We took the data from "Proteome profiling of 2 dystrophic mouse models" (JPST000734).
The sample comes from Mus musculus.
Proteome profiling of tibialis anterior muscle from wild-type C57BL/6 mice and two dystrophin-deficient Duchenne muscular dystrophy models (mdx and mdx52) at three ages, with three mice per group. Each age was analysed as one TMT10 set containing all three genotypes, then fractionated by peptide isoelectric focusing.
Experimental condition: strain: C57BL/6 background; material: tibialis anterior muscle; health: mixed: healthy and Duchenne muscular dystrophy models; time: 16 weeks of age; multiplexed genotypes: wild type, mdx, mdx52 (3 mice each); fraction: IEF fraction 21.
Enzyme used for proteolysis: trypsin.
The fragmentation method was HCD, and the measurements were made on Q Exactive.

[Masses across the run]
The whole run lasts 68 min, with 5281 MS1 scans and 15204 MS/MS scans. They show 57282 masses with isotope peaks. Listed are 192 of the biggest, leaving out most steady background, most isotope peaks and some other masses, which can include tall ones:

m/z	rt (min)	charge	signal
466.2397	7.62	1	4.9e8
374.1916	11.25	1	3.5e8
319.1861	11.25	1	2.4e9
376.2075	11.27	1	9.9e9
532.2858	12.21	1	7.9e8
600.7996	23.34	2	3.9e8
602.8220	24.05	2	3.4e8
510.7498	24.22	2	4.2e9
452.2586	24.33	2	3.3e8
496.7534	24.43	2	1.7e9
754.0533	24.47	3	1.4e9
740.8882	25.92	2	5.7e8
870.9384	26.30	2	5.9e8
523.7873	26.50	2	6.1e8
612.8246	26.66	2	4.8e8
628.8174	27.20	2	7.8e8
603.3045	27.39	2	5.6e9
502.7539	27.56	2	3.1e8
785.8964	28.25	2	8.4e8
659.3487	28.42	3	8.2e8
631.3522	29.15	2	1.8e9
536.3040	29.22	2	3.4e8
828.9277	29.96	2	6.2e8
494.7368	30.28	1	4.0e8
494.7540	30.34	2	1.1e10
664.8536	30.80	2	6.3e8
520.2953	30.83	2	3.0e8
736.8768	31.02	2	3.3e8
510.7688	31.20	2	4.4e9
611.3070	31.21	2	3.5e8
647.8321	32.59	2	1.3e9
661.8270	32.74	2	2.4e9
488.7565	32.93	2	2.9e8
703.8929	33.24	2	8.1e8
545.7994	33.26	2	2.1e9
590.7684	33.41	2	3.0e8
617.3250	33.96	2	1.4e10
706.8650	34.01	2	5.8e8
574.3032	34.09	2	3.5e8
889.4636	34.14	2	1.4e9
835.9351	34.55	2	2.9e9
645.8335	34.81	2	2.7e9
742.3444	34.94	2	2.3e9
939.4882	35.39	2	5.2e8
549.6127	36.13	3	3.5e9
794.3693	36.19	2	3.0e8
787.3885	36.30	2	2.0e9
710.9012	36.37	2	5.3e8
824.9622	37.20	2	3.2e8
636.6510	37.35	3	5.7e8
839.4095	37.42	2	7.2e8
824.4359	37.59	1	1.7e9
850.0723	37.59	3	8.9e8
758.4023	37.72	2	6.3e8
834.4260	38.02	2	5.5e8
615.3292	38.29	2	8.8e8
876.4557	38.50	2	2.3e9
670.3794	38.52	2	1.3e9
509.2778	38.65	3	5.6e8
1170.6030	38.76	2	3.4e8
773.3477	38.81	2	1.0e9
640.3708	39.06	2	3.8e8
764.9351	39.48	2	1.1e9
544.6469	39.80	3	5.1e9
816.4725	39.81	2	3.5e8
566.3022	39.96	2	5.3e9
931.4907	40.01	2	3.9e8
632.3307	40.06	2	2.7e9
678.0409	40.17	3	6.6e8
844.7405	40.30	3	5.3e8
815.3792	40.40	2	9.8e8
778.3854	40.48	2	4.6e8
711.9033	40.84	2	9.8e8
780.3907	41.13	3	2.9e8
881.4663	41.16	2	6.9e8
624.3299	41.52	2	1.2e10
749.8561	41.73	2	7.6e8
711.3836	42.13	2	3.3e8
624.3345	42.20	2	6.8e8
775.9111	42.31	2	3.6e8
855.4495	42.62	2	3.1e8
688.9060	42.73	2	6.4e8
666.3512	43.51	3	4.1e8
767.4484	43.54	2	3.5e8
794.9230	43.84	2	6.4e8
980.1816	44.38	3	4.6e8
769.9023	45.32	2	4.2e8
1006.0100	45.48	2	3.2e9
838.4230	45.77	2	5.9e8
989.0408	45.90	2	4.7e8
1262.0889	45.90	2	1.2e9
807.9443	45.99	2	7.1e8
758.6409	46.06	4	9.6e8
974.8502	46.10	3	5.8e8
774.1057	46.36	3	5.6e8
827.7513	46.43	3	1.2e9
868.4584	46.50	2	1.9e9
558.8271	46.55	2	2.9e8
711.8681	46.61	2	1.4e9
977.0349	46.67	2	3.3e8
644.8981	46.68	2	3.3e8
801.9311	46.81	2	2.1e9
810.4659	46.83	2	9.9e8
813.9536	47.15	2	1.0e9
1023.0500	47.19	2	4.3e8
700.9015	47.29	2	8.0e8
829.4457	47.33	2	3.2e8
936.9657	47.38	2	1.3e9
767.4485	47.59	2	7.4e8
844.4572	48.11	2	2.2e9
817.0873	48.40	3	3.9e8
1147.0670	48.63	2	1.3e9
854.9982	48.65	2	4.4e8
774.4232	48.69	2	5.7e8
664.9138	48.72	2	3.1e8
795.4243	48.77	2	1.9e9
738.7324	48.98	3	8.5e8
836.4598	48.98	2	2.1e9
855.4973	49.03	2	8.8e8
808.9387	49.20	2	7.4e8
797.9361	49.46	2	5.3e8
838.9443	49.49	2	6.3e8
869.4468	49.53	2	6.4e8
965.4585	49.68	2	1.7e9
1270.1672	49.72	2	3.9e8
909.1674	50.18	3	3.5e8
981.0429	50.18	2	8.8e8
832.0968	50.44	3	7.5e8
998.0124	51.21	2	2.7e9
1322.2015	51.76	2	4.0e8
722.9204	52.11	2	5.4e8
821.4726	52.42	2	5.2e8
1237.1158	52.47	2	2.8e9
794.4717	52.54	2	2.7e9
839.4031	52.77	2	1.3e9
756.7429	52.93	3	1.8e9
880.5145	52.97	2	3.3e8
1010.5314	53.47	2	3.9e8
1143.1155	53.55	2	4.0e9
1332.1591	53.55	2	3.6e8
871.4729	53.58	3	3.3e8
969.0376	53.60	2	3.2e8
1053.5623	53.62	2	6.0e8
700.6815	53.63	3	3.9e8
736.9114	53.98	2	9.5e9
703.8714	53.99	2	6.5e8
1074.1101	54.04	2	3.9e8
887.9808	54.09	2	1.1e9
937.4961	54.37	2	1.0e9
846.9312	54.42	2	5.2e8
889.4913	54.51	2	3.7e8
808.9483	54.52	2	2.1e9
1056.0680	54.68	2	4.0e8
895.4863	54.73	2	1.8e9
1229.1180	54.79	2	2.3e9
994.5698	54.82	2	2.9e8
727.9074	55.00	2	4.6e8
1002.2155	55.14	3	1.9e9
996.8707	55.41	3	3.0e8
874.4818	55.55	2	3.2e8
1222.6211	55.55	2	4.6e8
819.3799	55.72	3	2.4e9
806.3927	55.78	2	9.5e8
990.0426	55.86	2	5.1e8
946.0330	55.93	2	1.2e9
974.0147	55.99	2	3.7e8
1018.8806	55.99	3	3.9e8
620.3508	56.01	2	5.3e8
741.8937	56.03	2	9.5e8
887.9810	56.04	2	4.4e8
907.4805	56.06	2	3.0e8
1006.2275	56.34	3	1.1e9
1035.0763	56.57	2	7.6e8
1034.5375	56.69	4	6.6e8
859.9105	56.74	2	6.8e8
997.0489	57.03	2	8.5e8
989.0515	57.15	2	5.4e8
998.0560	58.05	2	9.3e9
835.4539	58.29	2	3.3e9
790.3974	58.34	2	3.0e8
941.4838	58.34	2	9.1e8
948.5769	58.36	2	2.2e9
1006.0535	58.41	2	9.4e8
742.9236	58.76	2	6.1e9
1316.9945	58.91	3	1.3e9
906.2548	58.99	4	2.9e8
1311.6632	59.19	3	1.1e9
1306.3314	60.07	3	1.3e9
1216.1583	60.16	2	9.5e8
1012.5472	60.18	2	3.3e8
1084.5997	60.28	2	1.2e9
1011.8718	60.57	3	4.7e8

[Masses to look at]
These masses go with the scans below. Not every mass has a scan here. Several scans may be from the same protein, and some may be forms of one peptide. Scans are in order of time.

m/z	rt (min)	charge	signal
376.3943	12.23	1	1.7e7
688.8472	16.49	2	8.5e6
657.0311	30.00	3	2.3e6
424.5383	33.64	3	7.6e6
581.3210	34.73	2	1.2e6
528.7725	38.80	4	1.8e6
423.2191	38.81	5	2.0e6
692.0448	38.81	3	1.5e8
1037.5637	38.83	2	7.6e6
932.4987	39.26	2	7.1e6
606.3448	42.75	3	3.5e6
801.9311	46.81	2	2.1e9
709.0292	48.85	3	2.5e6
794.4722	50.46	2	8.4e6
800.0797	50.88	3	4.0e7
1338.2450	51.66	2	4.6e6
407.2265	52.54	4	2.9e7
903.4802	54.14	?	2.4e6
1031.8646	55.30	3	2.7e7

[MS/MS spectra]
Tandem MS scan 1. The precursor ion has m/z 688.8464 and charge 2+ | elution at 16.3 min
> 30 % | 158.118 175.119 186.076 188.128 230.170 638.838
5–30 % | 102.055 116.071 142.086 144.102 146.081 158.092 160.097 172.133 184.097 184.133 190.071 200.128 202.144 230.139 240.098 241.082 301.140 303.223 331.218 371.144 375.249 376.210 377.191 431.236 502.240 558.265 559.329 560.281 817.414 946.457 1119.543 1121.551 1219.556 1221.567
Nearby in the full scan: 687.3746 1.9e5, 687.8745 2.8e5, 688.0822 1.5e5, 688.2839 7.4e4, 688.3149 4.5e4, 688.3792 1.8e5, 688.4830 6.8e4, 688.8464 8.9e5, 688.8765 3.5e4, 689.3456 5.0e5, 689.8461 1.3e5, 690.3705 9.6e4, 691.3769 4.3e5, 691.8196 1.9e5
Annotation: 175.12 y(1) | 230.17 whole tag | 560.28 y(4) | 331.22 b(1) | 431.24 y(3) | 817.41 b(4) | 946.46 b(5) | 158.09 y(1)-NH3 | 559.33 b(2) | 102.06 imm E | 303.22 a(1)
Putative peptide: [+229.1629]-TK[+100.0160]EEEQQR
Confidence: probable, 90%
Lower-ranked matches: none

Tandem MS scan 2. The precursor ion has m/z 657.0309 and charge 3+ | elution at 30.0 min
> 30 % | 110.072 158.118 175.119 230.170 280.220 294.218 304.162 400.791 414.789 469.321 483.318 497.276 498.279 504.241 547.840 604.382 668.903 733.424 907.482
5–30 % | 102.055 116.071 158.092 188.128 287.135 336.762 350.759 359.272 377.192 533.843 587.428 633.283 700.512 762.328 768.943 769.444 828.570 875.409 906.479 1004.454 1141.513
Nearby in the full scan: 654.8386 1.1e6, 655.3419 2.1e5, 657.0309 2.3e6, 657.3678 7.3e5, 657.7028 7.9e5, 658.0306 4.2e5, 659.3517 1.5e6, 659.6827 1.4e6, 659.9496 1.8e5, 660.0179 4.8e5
Annotation: 175.12 y(1) | 304.16 y(2) | 547.84 b(5)++ | 230.17 whole tag | 483.32 b(4)++ | 414.79 b(3)++ | 110.07 imm H | 733.42 b(8)++ | 604.38 b(6)++ | 504.24 y(4) | 668.90 b(7)++ | 294.22 b(1)++ | 875.41 y(7) | 587.43 b(1) | 633.28 y(5) | 1004.45 y(8) | 102.06 imm E | 828.57 b(3) | 158.09 y(1)-NH3 | 762.33 y(6) | 1141.51 y(9) | 287.14 y(2)-NH3 | 350.76 b(2)++ | 769.44 b(9)++ 13C | 700.51 b(2) | 768.94 b(9)++
Putative peptide: [+229.1629]-K[+229.1629]IQHELEEAEER
Confidence: possible, 50%
Lower-ranked matches: [+229.1629]-K[+229.1629]LQHELEEAEER, possible, 50%

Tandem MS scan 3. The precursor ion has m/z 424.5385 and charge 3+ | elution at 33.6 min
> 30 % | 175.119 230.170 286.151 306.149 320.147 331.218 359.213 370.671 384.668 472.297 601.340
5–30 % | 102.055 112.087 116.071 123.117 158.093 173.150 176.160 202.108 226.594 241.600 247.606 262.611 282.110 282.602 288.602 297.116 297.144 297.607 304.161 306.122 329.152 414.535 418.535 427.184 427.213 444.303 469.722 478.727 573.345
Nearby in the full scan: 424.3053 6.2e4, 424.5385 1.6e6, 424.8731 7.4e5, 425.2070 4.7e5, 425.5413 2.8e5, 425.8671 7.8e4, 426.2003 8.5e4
Annotation: 359.21 b(1) | 175.12 y(1) | 230.17 whole tag | 331.22 a(1) | 472.30 b(2) | 286.15 y(2)-H2O | 112.09 imm R-NH3 | 102.06 imm E | 158.09 y(1)-NH3 | 418.54 parent-H2O+++ | 444.30 a(2) | 304.16 y(2)
Putative peptide: [+229.1629]-ELEEISER and a calcium ion in place of two protons (+37.947 Da), position not fixed by the fragments
Confidence: possible, 45%
Lower-ranked matches: [+229.1629]-ELEELSER with a calcium ion in place of two protons (+37.947 Da); the site is not settled, possible, 45%

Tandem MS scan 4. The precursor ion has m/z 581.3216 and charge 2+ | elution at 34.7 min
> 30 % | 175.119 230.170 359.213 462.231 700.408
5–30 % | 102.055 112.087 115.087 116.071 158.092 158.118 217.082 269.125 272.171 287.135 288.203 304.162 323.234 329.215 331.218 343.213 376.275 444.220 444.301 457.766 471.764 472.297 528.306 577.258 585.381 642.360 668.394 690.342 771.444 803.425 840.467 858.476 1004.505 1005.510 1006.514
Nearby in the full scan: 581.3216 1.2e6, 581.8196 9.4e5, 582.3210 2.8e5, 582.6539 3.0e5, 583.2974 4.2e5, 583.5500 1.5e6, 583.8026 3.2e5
Annotation: 462.23 y(4) | 175.12 y(1) | 700.41 b(4) | 230.17 whole tag | 359.21 b(1) | 472.30 b(2) | 158.09 y(1)-NH3 | 331.22 a(1) | 585.38 b(3) | 803.43 y(7) | 771.44 b(5) | 102.06 imm E | 112.09 imm R-NH3 | 690.34 y(6) | 577.26 y(5) | 444.22 y(4)-H2O | 444.30 a(2) | 858.48 b(6) | 840.47 b(6)-H2O | 287.14 y(2)-NH3 | 217.08 internal SE | 304.16 y(2)
Putative peptide: [+229.1629]-ELLDASER
Confidence: confident, 99%
Lower-ranked matches: none

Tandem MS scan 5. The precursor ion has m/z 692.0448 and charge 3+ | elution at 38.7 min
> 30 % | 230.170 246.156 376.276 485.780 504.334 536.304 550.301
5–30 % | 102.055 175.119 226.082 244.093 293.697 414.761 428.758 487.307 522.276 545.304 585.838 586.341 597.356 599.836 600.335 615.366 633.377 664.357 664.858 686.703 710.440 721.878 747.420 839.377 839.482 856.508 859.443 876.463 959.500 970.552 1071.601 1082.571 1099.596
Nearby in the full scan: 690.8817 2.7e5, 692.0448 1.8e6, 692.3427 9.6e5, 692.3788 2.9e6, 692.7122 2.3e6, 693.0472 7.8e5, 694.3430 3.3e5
Annotation: 230.17 whole tag | 550.30 b(7)++ | 376.28 y(1) | 504.33 y(2) | 485.78 b(6)++ | 747.42 y(4) | 428.76 b(5)++ | 102.06 imm E | 600.34 b(8)++ 13C | 876.46 y(5) | 664.86 b(9)++ 13C | 487.31 y(2)-NH3 | 599.84 b(8)++ | 664.36 b(9)++ | 1099.60 b(7) | 615.37 y(3)-H2O | 633.38 y(3) | 226.08 internal EN-H2O | 597.36 b(3)-NH3 | 244.09 internal EN | 839.48 b(5)-NH3 | 710.44 b(4)-NH3 | 859.44 y(5)-NH3 | 1071.60 a(7) | 970.55 b(6) | 856.51 b(5) | 1082.57 b(7)-NH3
Putative peptide: [+229.1629]-VRELENEVENEQK[+229.1629]
Confidence: confident, 99%
Lower-ranked matches: none

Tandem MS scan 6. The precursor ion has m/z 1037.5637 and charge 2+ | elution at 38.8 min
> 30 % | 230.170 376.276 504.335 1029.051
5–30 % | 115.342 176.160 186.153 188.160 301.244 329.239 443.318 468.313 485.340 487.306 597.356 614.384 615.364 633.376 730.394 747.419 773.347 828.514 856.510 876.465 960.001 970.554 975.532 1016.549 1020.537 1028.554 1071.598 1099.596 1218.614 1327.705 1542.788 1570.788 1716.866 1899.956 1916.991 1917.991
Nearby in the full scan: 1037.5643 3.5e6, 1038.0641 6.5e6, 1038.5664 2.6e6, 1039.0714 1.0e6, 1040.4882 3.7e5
The same neutral mass as scan 5, at another charge and at about the same time. Recurring here: that scan's b(5), b(6), b(7), y(1), y(2), y(3), y(4) and y(5).
Annotation: 230.17 whole tag | 1029.05 parent-NH3++ | 376.28 y(1) | 504.34 y(2) | 747.42 y(4) | 856.51 b(5) | 975.53 y(6) | 1327.71 b(9) | 1099.60 b(7) | 876.47 y(5) | 485.34 b(2) | 633.38 y(3) | 329.24 b(1) | 615.36 y(3)-H2O | 1028.55 parent-H2O++ | 301.24 a(1) | 487.31 y(2)-NH3 | 1071.60 a(7) | 1218.61 y(8) | 1570.79 b(11) | 597.36 b(3)-NH3 | 828.51 a(5) | 614.38 b(3) | 970.55 b(6) | 730.39 y(4)-NH3 | 468.31 b(2)-NH3 | 1542.79 a(11)
Putative peptide: [+229.1629]-VRELENEVENEQK[+229.1629]
Confidence: confident, 99%
Lower-ranked matches: none

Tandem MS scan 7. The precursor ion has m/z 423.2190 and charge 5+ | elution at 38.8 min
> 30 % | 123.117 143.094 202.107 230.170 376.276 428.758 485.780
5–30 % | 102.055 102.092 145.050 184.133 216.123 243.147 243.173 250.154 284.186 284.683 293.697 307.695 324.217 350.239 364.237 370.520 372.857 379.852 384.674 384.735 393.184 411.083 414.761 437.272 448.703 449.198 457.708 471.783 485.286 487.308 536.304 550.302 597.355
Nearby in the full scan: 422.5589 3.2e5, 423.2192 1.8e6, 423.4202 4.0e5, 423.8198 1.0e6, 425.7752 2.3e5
Compared with scan 5, this peptide measures about 37.95 Da heavier. Shared peaks include scan 5's b(5)++, b(6)++, b(7)++ and y(1).
Annotation: 230.17 whole tag | 376.28 y(1) | 485.78 b(6)++ | 428.76 b(5)++ | 102.06 imm E | 307.70 b(3)++ | 487.31 y(2)-NH3 | 243.17 b(2)++ | 448.70 y(5)-H2O++ | 364.24 b(4)++ | 597.36 b(3)-NH3 | 457.71 y(5)++ | 550.30 b(7)++ | 384.67 y(4)-NH3++ | 449.20 y(5)-NH3++ | 411.08 internal ENE[+37.9469] | 393.18 y(4)++
Putative peptide: [+229.1629]-VRELENEVENEQK[+229.1629], carrying a calcium ion in place of two protons (+37.947 Da) at an undetermined site
Confidence: probable, 90%
Lower-ranked matches: none

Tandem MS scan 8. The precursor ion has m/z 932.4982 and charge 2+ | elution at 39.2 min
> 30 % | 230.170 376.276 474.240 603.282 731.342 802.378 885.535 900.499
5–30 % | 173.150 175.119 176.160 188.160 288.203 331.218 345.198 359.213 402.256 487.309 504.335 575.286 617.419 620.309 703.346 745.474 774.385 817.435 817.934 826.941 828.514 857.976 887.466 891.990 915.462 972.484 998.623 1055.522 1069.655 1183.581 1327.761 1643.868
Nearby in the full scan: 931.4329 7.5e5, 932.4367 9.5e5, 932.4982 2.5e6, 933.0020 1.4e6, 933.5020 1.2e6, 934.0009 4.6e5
Annotation: 230.17 whole tag | 900.50 parent-CH4SO++ | 474.24 b(2) | 376.28 y(1) | 802.38 b(5) | 731.34 b(4) | 885.54 y(6)-CH4SO | 603.28 b(3) | 359.21 b(1) | 504.34 y(2) | 915.46 b(6) | 617.42 y(3) | 972.48 b(7) | 703.35 a(4) | 331.22 a(1) | 998.62 y(7)-CH4SO | 828.51 y(5)-CH4SO | 575.29 a(3) | 774.39 a(5) | 487.31 y(2)-NH3 | 1055.52 b(8)-CH4SO | 1183.58 b(9)-CH4SO | 1069.66 y(8)-CH4SO | 745.47 y(4) | 887.47 a(6)
Putative peptide: [+229.1629]-EDEQALGM[+15.9949]QLQK[+229.1629]
Confidence: confident, 99%
Lower-ranked matches: none

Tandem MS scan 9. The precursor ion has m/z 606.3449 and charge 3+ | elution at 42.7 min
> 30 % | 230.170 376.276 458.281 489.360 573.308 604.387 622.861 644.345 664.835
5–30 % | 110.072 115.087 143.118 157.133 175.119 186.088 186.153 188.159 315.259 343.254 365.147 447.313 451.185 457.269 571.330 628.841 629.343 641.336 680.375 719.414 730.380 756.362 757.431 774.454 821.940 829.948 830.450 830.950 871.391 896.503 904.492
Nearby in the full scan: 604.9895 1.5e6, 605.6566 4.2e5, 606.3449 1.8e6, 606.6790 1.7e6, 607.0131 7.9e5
Annotation: 230.17 whole tag | 489.36 y(2) | 573.31 b(3) | 376.28 y(1) | 458.28 b(2) | 644.35 b(4) | 622.86 y(9)++ | 664.84 b(10)++ | 604.39 y(3) | 830.45 y(5)-NH3 | 904.49 y(6) | 680.38 y(10)++ | 343.25 b(1) | 757.43 b(5) | 719.41 y(4) | 315.26 a(1) | 896.50 b(6)-NH3 | 457.27 b(6)++ | 186.09 internal GQ
Putative peptide: [+229.1629]-LDDALRGQDDLK[+229.1629]
Confidence: confident, 99%
Lower-ranked matches: none

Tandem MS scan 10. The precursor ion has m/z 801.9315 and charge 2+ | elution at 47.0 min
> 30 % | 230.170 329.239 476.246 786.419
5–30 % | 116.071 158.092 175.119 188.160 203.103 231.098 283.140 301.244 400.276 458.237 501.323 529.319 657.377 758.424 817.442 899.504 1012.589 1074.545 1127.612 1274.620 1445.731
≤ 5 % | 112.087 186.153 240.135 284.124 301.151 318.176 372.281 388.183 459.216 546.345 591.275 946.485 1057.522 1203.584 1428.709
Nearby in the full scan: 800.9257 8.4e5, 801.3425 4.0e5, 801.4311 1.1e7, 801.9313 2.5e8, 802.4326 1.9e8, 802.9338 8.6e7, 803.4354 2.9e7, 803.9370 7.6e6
Annotation: 476.25 y(4) | 230.17 whole tag | 329.24 b(1) | 786.42 b(5) | 301.24 a(1) | 175.12 y(1) | 400.28 b(2) | 529.32 b(3) | 657.38 b(4) | 899.50 b(6) | 1274.62 y(11) | 1127.61 b(8) | 158.09 y(1)-NH3 | 817.44 y(7) | 203.10 internal SE[+14.0157]-CO | 458.24 y(4)-H2O | 758.42 a(5) | 1012.59 b(7) | 501.32 a(3) | 1074.55 y(9) | 231.10 internal SE[+14.0157] | 112.09 imm R-NH3 | 388.18 y(3)-NH3 | 301.15 y(2)-NH3 | 318.18 y(2) | 591.28 y(5) | 1057.52 y(9)-NH3 | 946.49 y(8) | 459.22 y(4)-NH3 | 372.28 a(2) | 1203.58 y(10)
Putative peptide: [+229.1629]-VAEQELLDASE[+14.0157]R
Confidence: probable, 90%
Lower-ranked matches: none

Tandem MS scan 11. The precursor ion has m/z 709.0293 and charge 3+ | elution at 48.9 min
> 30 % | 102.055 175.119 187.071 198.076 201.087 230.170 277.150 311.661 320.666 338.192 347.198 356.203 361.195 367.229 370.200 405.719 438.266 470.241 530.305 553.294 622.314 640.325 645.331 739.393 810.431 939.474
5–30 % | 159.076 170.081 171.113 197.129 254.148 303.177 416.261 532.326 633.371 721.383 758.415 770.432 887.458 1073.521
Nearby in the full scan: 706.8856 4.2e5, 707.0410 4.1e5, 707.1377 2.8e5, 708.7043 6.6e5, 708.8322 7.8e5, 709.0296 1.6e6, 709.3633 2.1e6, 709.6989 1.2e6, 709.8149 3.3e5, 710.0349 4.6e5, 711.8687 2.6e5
Annotation: 175.12 y(1) | 553.29 b(3) | 530.31 y(4) | 640.33 b(4) | 361.20 b(5)-H2O++ | 320.67 b(4)++ | 367.23 b(1) | 405.72 b(6)++ | 311.66 b(4)-H2O++ | 230.17 whole tag | 645.33 y(5) | 470.24 b(7)++ | 277.15 b(3)++ | 370.20 b(5)++ | 622.31 b(4)-H2O | 438.27 b(2) | 939.47 b(7) | 201.09 internal AE | 187.07 internal AD | 102.06 imm E | 739.39 b(5) | 810.43 b(6) | 758.42 y(6) | 1073.52 y(9) | 303.18 y(2) | 887.46 y(7) | 171.11 internal VA | 721.38 b(5)-H2O | 159.08 internal AD-CO | 416.26 y(3)
Putative peptide: [+229.1629]-HADSVAELGEQ[+0.9840]IDNLQR
Confidence: confident, 99%
Lower-ranked matches: none

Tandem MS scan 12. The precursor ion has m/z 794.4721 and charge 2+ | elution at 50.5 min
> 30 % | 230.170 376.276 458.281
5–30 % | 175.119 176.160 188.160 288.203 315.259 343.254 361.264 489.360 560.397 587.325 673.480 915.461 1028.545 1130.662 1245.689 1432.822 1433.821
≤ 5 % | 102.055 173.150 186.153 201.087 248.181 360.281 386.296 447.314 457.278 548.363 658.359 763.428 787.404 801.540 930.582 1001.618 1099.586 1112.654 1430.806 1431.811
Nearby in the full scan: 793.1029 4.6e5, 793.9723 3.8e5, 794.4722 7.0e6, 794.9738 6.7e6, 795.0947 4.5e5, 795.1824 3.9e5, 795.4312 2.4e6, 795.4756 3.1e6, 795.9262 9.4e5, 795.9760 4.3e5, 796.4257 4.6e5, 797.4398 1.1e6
Annotation: 458.28 b(2) | 230.17 whole tag | 376.28 y(1) | 343.25 b(1) | 489.36 y(2) | 315.26 a(1) | 560.40 y(3) | 1130.66 y(8) | 587.33 b(3) | 915.46 b(6) | 673.48 y(4) | 1028.55 b(7) | 1245.69 y(9) | 1099.59 b(8) | 1112.65 y(8)-H2O | 787.40 b(5) | 658.36 b(4) | 801.54 y(5) | 457.28 y(6)-NH3++ | 1001.62 y(7) | 930.58 y(6) | 201.09 internal EA | 102.06 imm E
Putative peptide: [+229.1629]-LDEAEQLALK[+229.1629]
Confidence: possible, 50%
Lower-ranked matches: [+229.1629]-LDEAEQIALK[+229.1629], possible, 50%

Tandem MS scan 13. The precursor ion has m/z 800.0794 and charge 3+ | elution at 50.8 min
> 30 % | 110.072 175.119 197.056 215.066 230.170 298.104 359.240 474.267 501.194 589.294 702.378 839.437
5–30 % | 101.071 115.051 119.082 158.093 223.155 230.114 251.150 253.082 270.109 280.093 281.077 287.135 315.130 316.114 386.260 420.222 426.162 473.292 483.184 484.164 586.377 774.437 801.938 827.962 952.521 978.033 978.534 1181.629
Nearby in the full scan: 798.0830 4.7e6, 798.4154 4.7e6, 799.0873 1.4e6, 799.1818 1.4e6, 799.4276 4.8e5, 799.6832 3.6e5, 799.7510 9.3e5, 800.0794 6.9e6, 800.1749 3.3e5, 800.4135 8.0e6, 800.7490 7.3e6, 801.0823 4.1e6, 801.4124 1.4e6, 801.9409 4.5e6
Annotation: 359.24 y(3) | 175.12 y(1) | 230.17 whole tag | 110.07 imm H | 474.27 y(4) | 702.38 y(6) | 839.44 y(7) | 589.29 y(5) | 251.15 internal LH | 230.11 internal TQ | 952.52 y(8) | 420.22 y(7)++ | 158.09 y(1)-NH3 | 223.16 internal LH-CO | 101.07 imm Q | 1181.63 y(10) | 287.14 internal TQG
Putative peptide: [+229.1629]-NTQGMLK[+100.0160]DTQLHLDDALR
Confidence: unlikely, 35%
Lower-ranked matches: none

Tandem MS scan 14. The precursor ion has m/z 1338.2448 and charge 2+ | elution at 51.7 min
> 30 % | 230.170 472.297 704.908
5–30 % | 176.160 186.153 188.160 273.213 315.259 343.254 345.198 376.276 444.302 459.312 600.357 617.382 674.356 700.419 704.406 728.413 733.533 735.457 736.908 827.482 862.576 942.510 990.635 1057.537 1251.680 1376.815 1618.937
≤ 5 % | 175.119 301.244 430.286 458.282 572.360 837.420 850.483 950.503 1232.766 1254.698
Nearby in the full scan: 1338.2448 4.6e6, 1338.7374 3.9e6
Annotation: 230.17 whole tag | 472.30 b(2) | 728.41 b(4) | 343.25 b(1) | 376.28 y(1) | 600.36 b(3) | 942.51 b(6) | 1057.54 b(7) | 315.26 a(1) | 733.53 y(2) | 1376.82 y(8) | 990.64 y(4) | 444.30 a(2) | 700.42 a(4) | 1618.94 y(10) | 827.48 b(5) | 862.58 y(3) | 572.36 a(3) | 1232.77 y(6)
Putative peptide: [+229.1629]-LEQQVDDLEGSLEQEK[+229.1629]K[+229.1629]
Confidence: confident, 99%
Lower-ranked matches: none

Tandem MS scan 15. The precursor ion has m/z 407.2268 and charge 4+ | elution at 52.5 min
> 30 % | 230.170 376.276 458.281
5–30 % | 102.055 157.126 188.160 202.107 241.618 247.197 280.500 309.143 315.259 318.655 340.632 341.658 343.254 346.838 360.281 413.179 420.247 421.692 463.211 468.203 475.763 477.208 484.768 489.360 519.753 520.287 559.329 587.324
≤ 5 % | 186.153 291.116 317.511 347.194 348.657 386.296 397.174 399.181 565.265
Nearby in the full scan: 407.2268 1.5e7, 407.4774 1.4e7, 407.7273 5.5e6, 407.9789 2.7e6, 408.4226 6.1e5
Annotation: 230.17 whole tag | 458.28 b(2) | 376.28 y(1) | 343.25 b(1) | 102.06 imm E | 489.36 y(2) | 587.32 b(3) | 315.26 a(1) | 475.76 y(6)-H2O++ | 559.33 a(3) | 484.77 y(6)++ | 520.29 y(7)++
Putative peptide: [+229.1629]-LDEAEQLALK[+229.1629] + a calcium ion in place of two protons (+37.947 Da) (site open)
Confidence: possible, 45%
Lower-ranked matches: [+229.1629]-LDEAEQIALK[+229.1629] plus a calcium ion in place of two protons (+37.947 Da), site not determined, possible, 45%

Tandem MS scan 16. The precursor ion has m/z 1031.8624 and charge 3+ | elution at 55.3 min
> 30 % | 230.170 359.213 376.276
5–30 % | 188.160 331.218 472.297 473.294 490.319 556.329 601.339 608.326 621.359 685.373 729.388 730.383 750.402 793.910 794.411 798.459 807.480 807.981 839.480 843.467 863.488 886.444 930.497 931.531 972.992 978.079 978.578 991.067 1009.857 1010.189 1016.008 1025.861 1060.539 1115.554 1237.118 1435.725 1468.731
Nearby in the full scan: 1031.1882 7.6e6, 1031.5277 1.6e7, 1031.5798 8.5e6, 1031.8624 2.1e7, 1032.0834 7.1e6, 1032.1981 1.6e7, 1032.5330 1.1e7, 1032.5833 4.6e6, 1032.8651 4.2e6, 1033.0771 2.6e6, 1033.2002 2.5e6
Annotation: 230.17 whole tag | 359.21 b(1) | 376.28 y(1) | 730.38 b(4) | 621.36 y(3) | 750.40 y(4) | 601.34 b(3) | 331.22 a(1) | 490.32 y(2) | 843.47 b(5) | 472.30 b(2) | 863.49 y(5) | 473.29 y(2)-NH3 | 1115.55 b(19)++ | 794.41 b(11)++ 13C | 729.39 b(10)++ | 1016.01 b(17)++ | 608.33 b(8)++ | 793.91 b(11)++ | 930.50 b(6) | 1025.86 parent-NH3+++ | 886.44 b(14)++
Putative peptide: [+229.1629]-ELEEISERLEEAGGATSAQIEMNK[+229.1629] isolated at M+1
Confidence: likely, 70%
Lower-ranked matches: [+229.1629]-ELEEISERLEEAGGATSAQ[+0.9840]IEMNK[+229.1629], unlikely, 15%

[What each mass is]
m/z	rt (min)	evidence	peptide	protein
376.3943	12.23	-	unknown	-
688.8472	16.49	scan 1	[+229.1629]-TK[+100.0160]EEEQQR	Myh4 (or a close relative)
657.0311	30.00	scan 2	[+229.1629]-K[+229.1629]IQHELEEAEER (I or L uncertain)	Myh4 (or a close relative)
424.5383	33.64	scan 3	[+229.1629]-ELEEISER with a calcium ion in place of two protons (+37.947 Da); the site is not settled (I or L uncertain)	Myh4 (or a close relative)
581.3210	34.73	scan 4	[+229.1629]-ELLDASER	Myh4 (or a close relative)
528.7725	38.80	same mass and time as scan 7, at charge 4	[+229.1629]-VRELENEVENEQK[+229.1629] + a calcium ion in place of two protons (+37.947 Da) (site open)	Myh4
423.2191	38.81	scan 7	[+229.1629]-VRELENEVENEQK[+229.1629] + a calcium ion in place of two protons (+37.947 Da) (site open)	Myh4
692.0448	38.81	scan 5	[+229.1629]-VRELENEVENEQK[+229.1629]	Myh4
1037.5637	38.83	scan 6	[+229.1629]-VRELENEVENEQK[+229.1629]	Myh4
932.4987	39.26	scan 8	[+229.1629]-EDEQALGM[+15.9949]QLQK[+229.1629]	Myh4 (or a close relative)
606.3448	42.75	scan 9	[+229.1629]-LDDALRGQDDLK[+229.1629]	Myh4
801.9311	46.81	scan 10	[+229.1629]-VAEQELLDASE[+14.0157]R	Myh4
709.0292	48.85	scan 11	[+229.1629]-HADSVAELGEQ[+0.9840]IDNLQR	Myh4 (or a close relative)
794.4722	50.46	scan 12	[+229.1629]-LDEAEQLALK[+229.1629] (I or L uncertain)	Myh4 (or a close relative)
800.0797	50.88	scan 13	[+229.1629]-NTQGMLK[+100.0160]DTQLHLDDALR (only a guess)	Myh4, if the peptide is right
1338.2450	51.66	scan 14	[+229.1629]-LEQQVDDLEGSLEQEK[+229.1629]K[+229.1629]	Myh4 (or a close relative)
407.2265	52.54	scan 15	[+229.1629]-LDEAEQLALK[+229.1629] with a calcium ion in place of two protons (+37.947 Da); the site is not settled (I or L uncertain)	Myh4 (or a close relative)
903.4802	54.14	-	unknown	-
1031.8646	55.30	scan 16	[+229.1629]-ELEEISERLEEAGGATSAQIEMNK[+229.1629] isolated at M+1 (uncertain)	Myh4 (or a close relative)

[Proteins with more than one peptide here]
- Scans 1, 2, 3, 4, 5, 6, 7, 8, 9, 10, 11, 12, 14, 15 and 16: 12 peptides of Myosin-4 (Myh4, Q5SX39). These scans cover residues 1031-1047, 1099-1110, 1146-1169, 1200-1216, 1265-1272, 1661-1672, 1705-1716, 1801-1810, 1823-1835 and 1902-1913 of its 1939 residues. 9 of the peptides could also come from a close relative. Scan 13 may belong here too.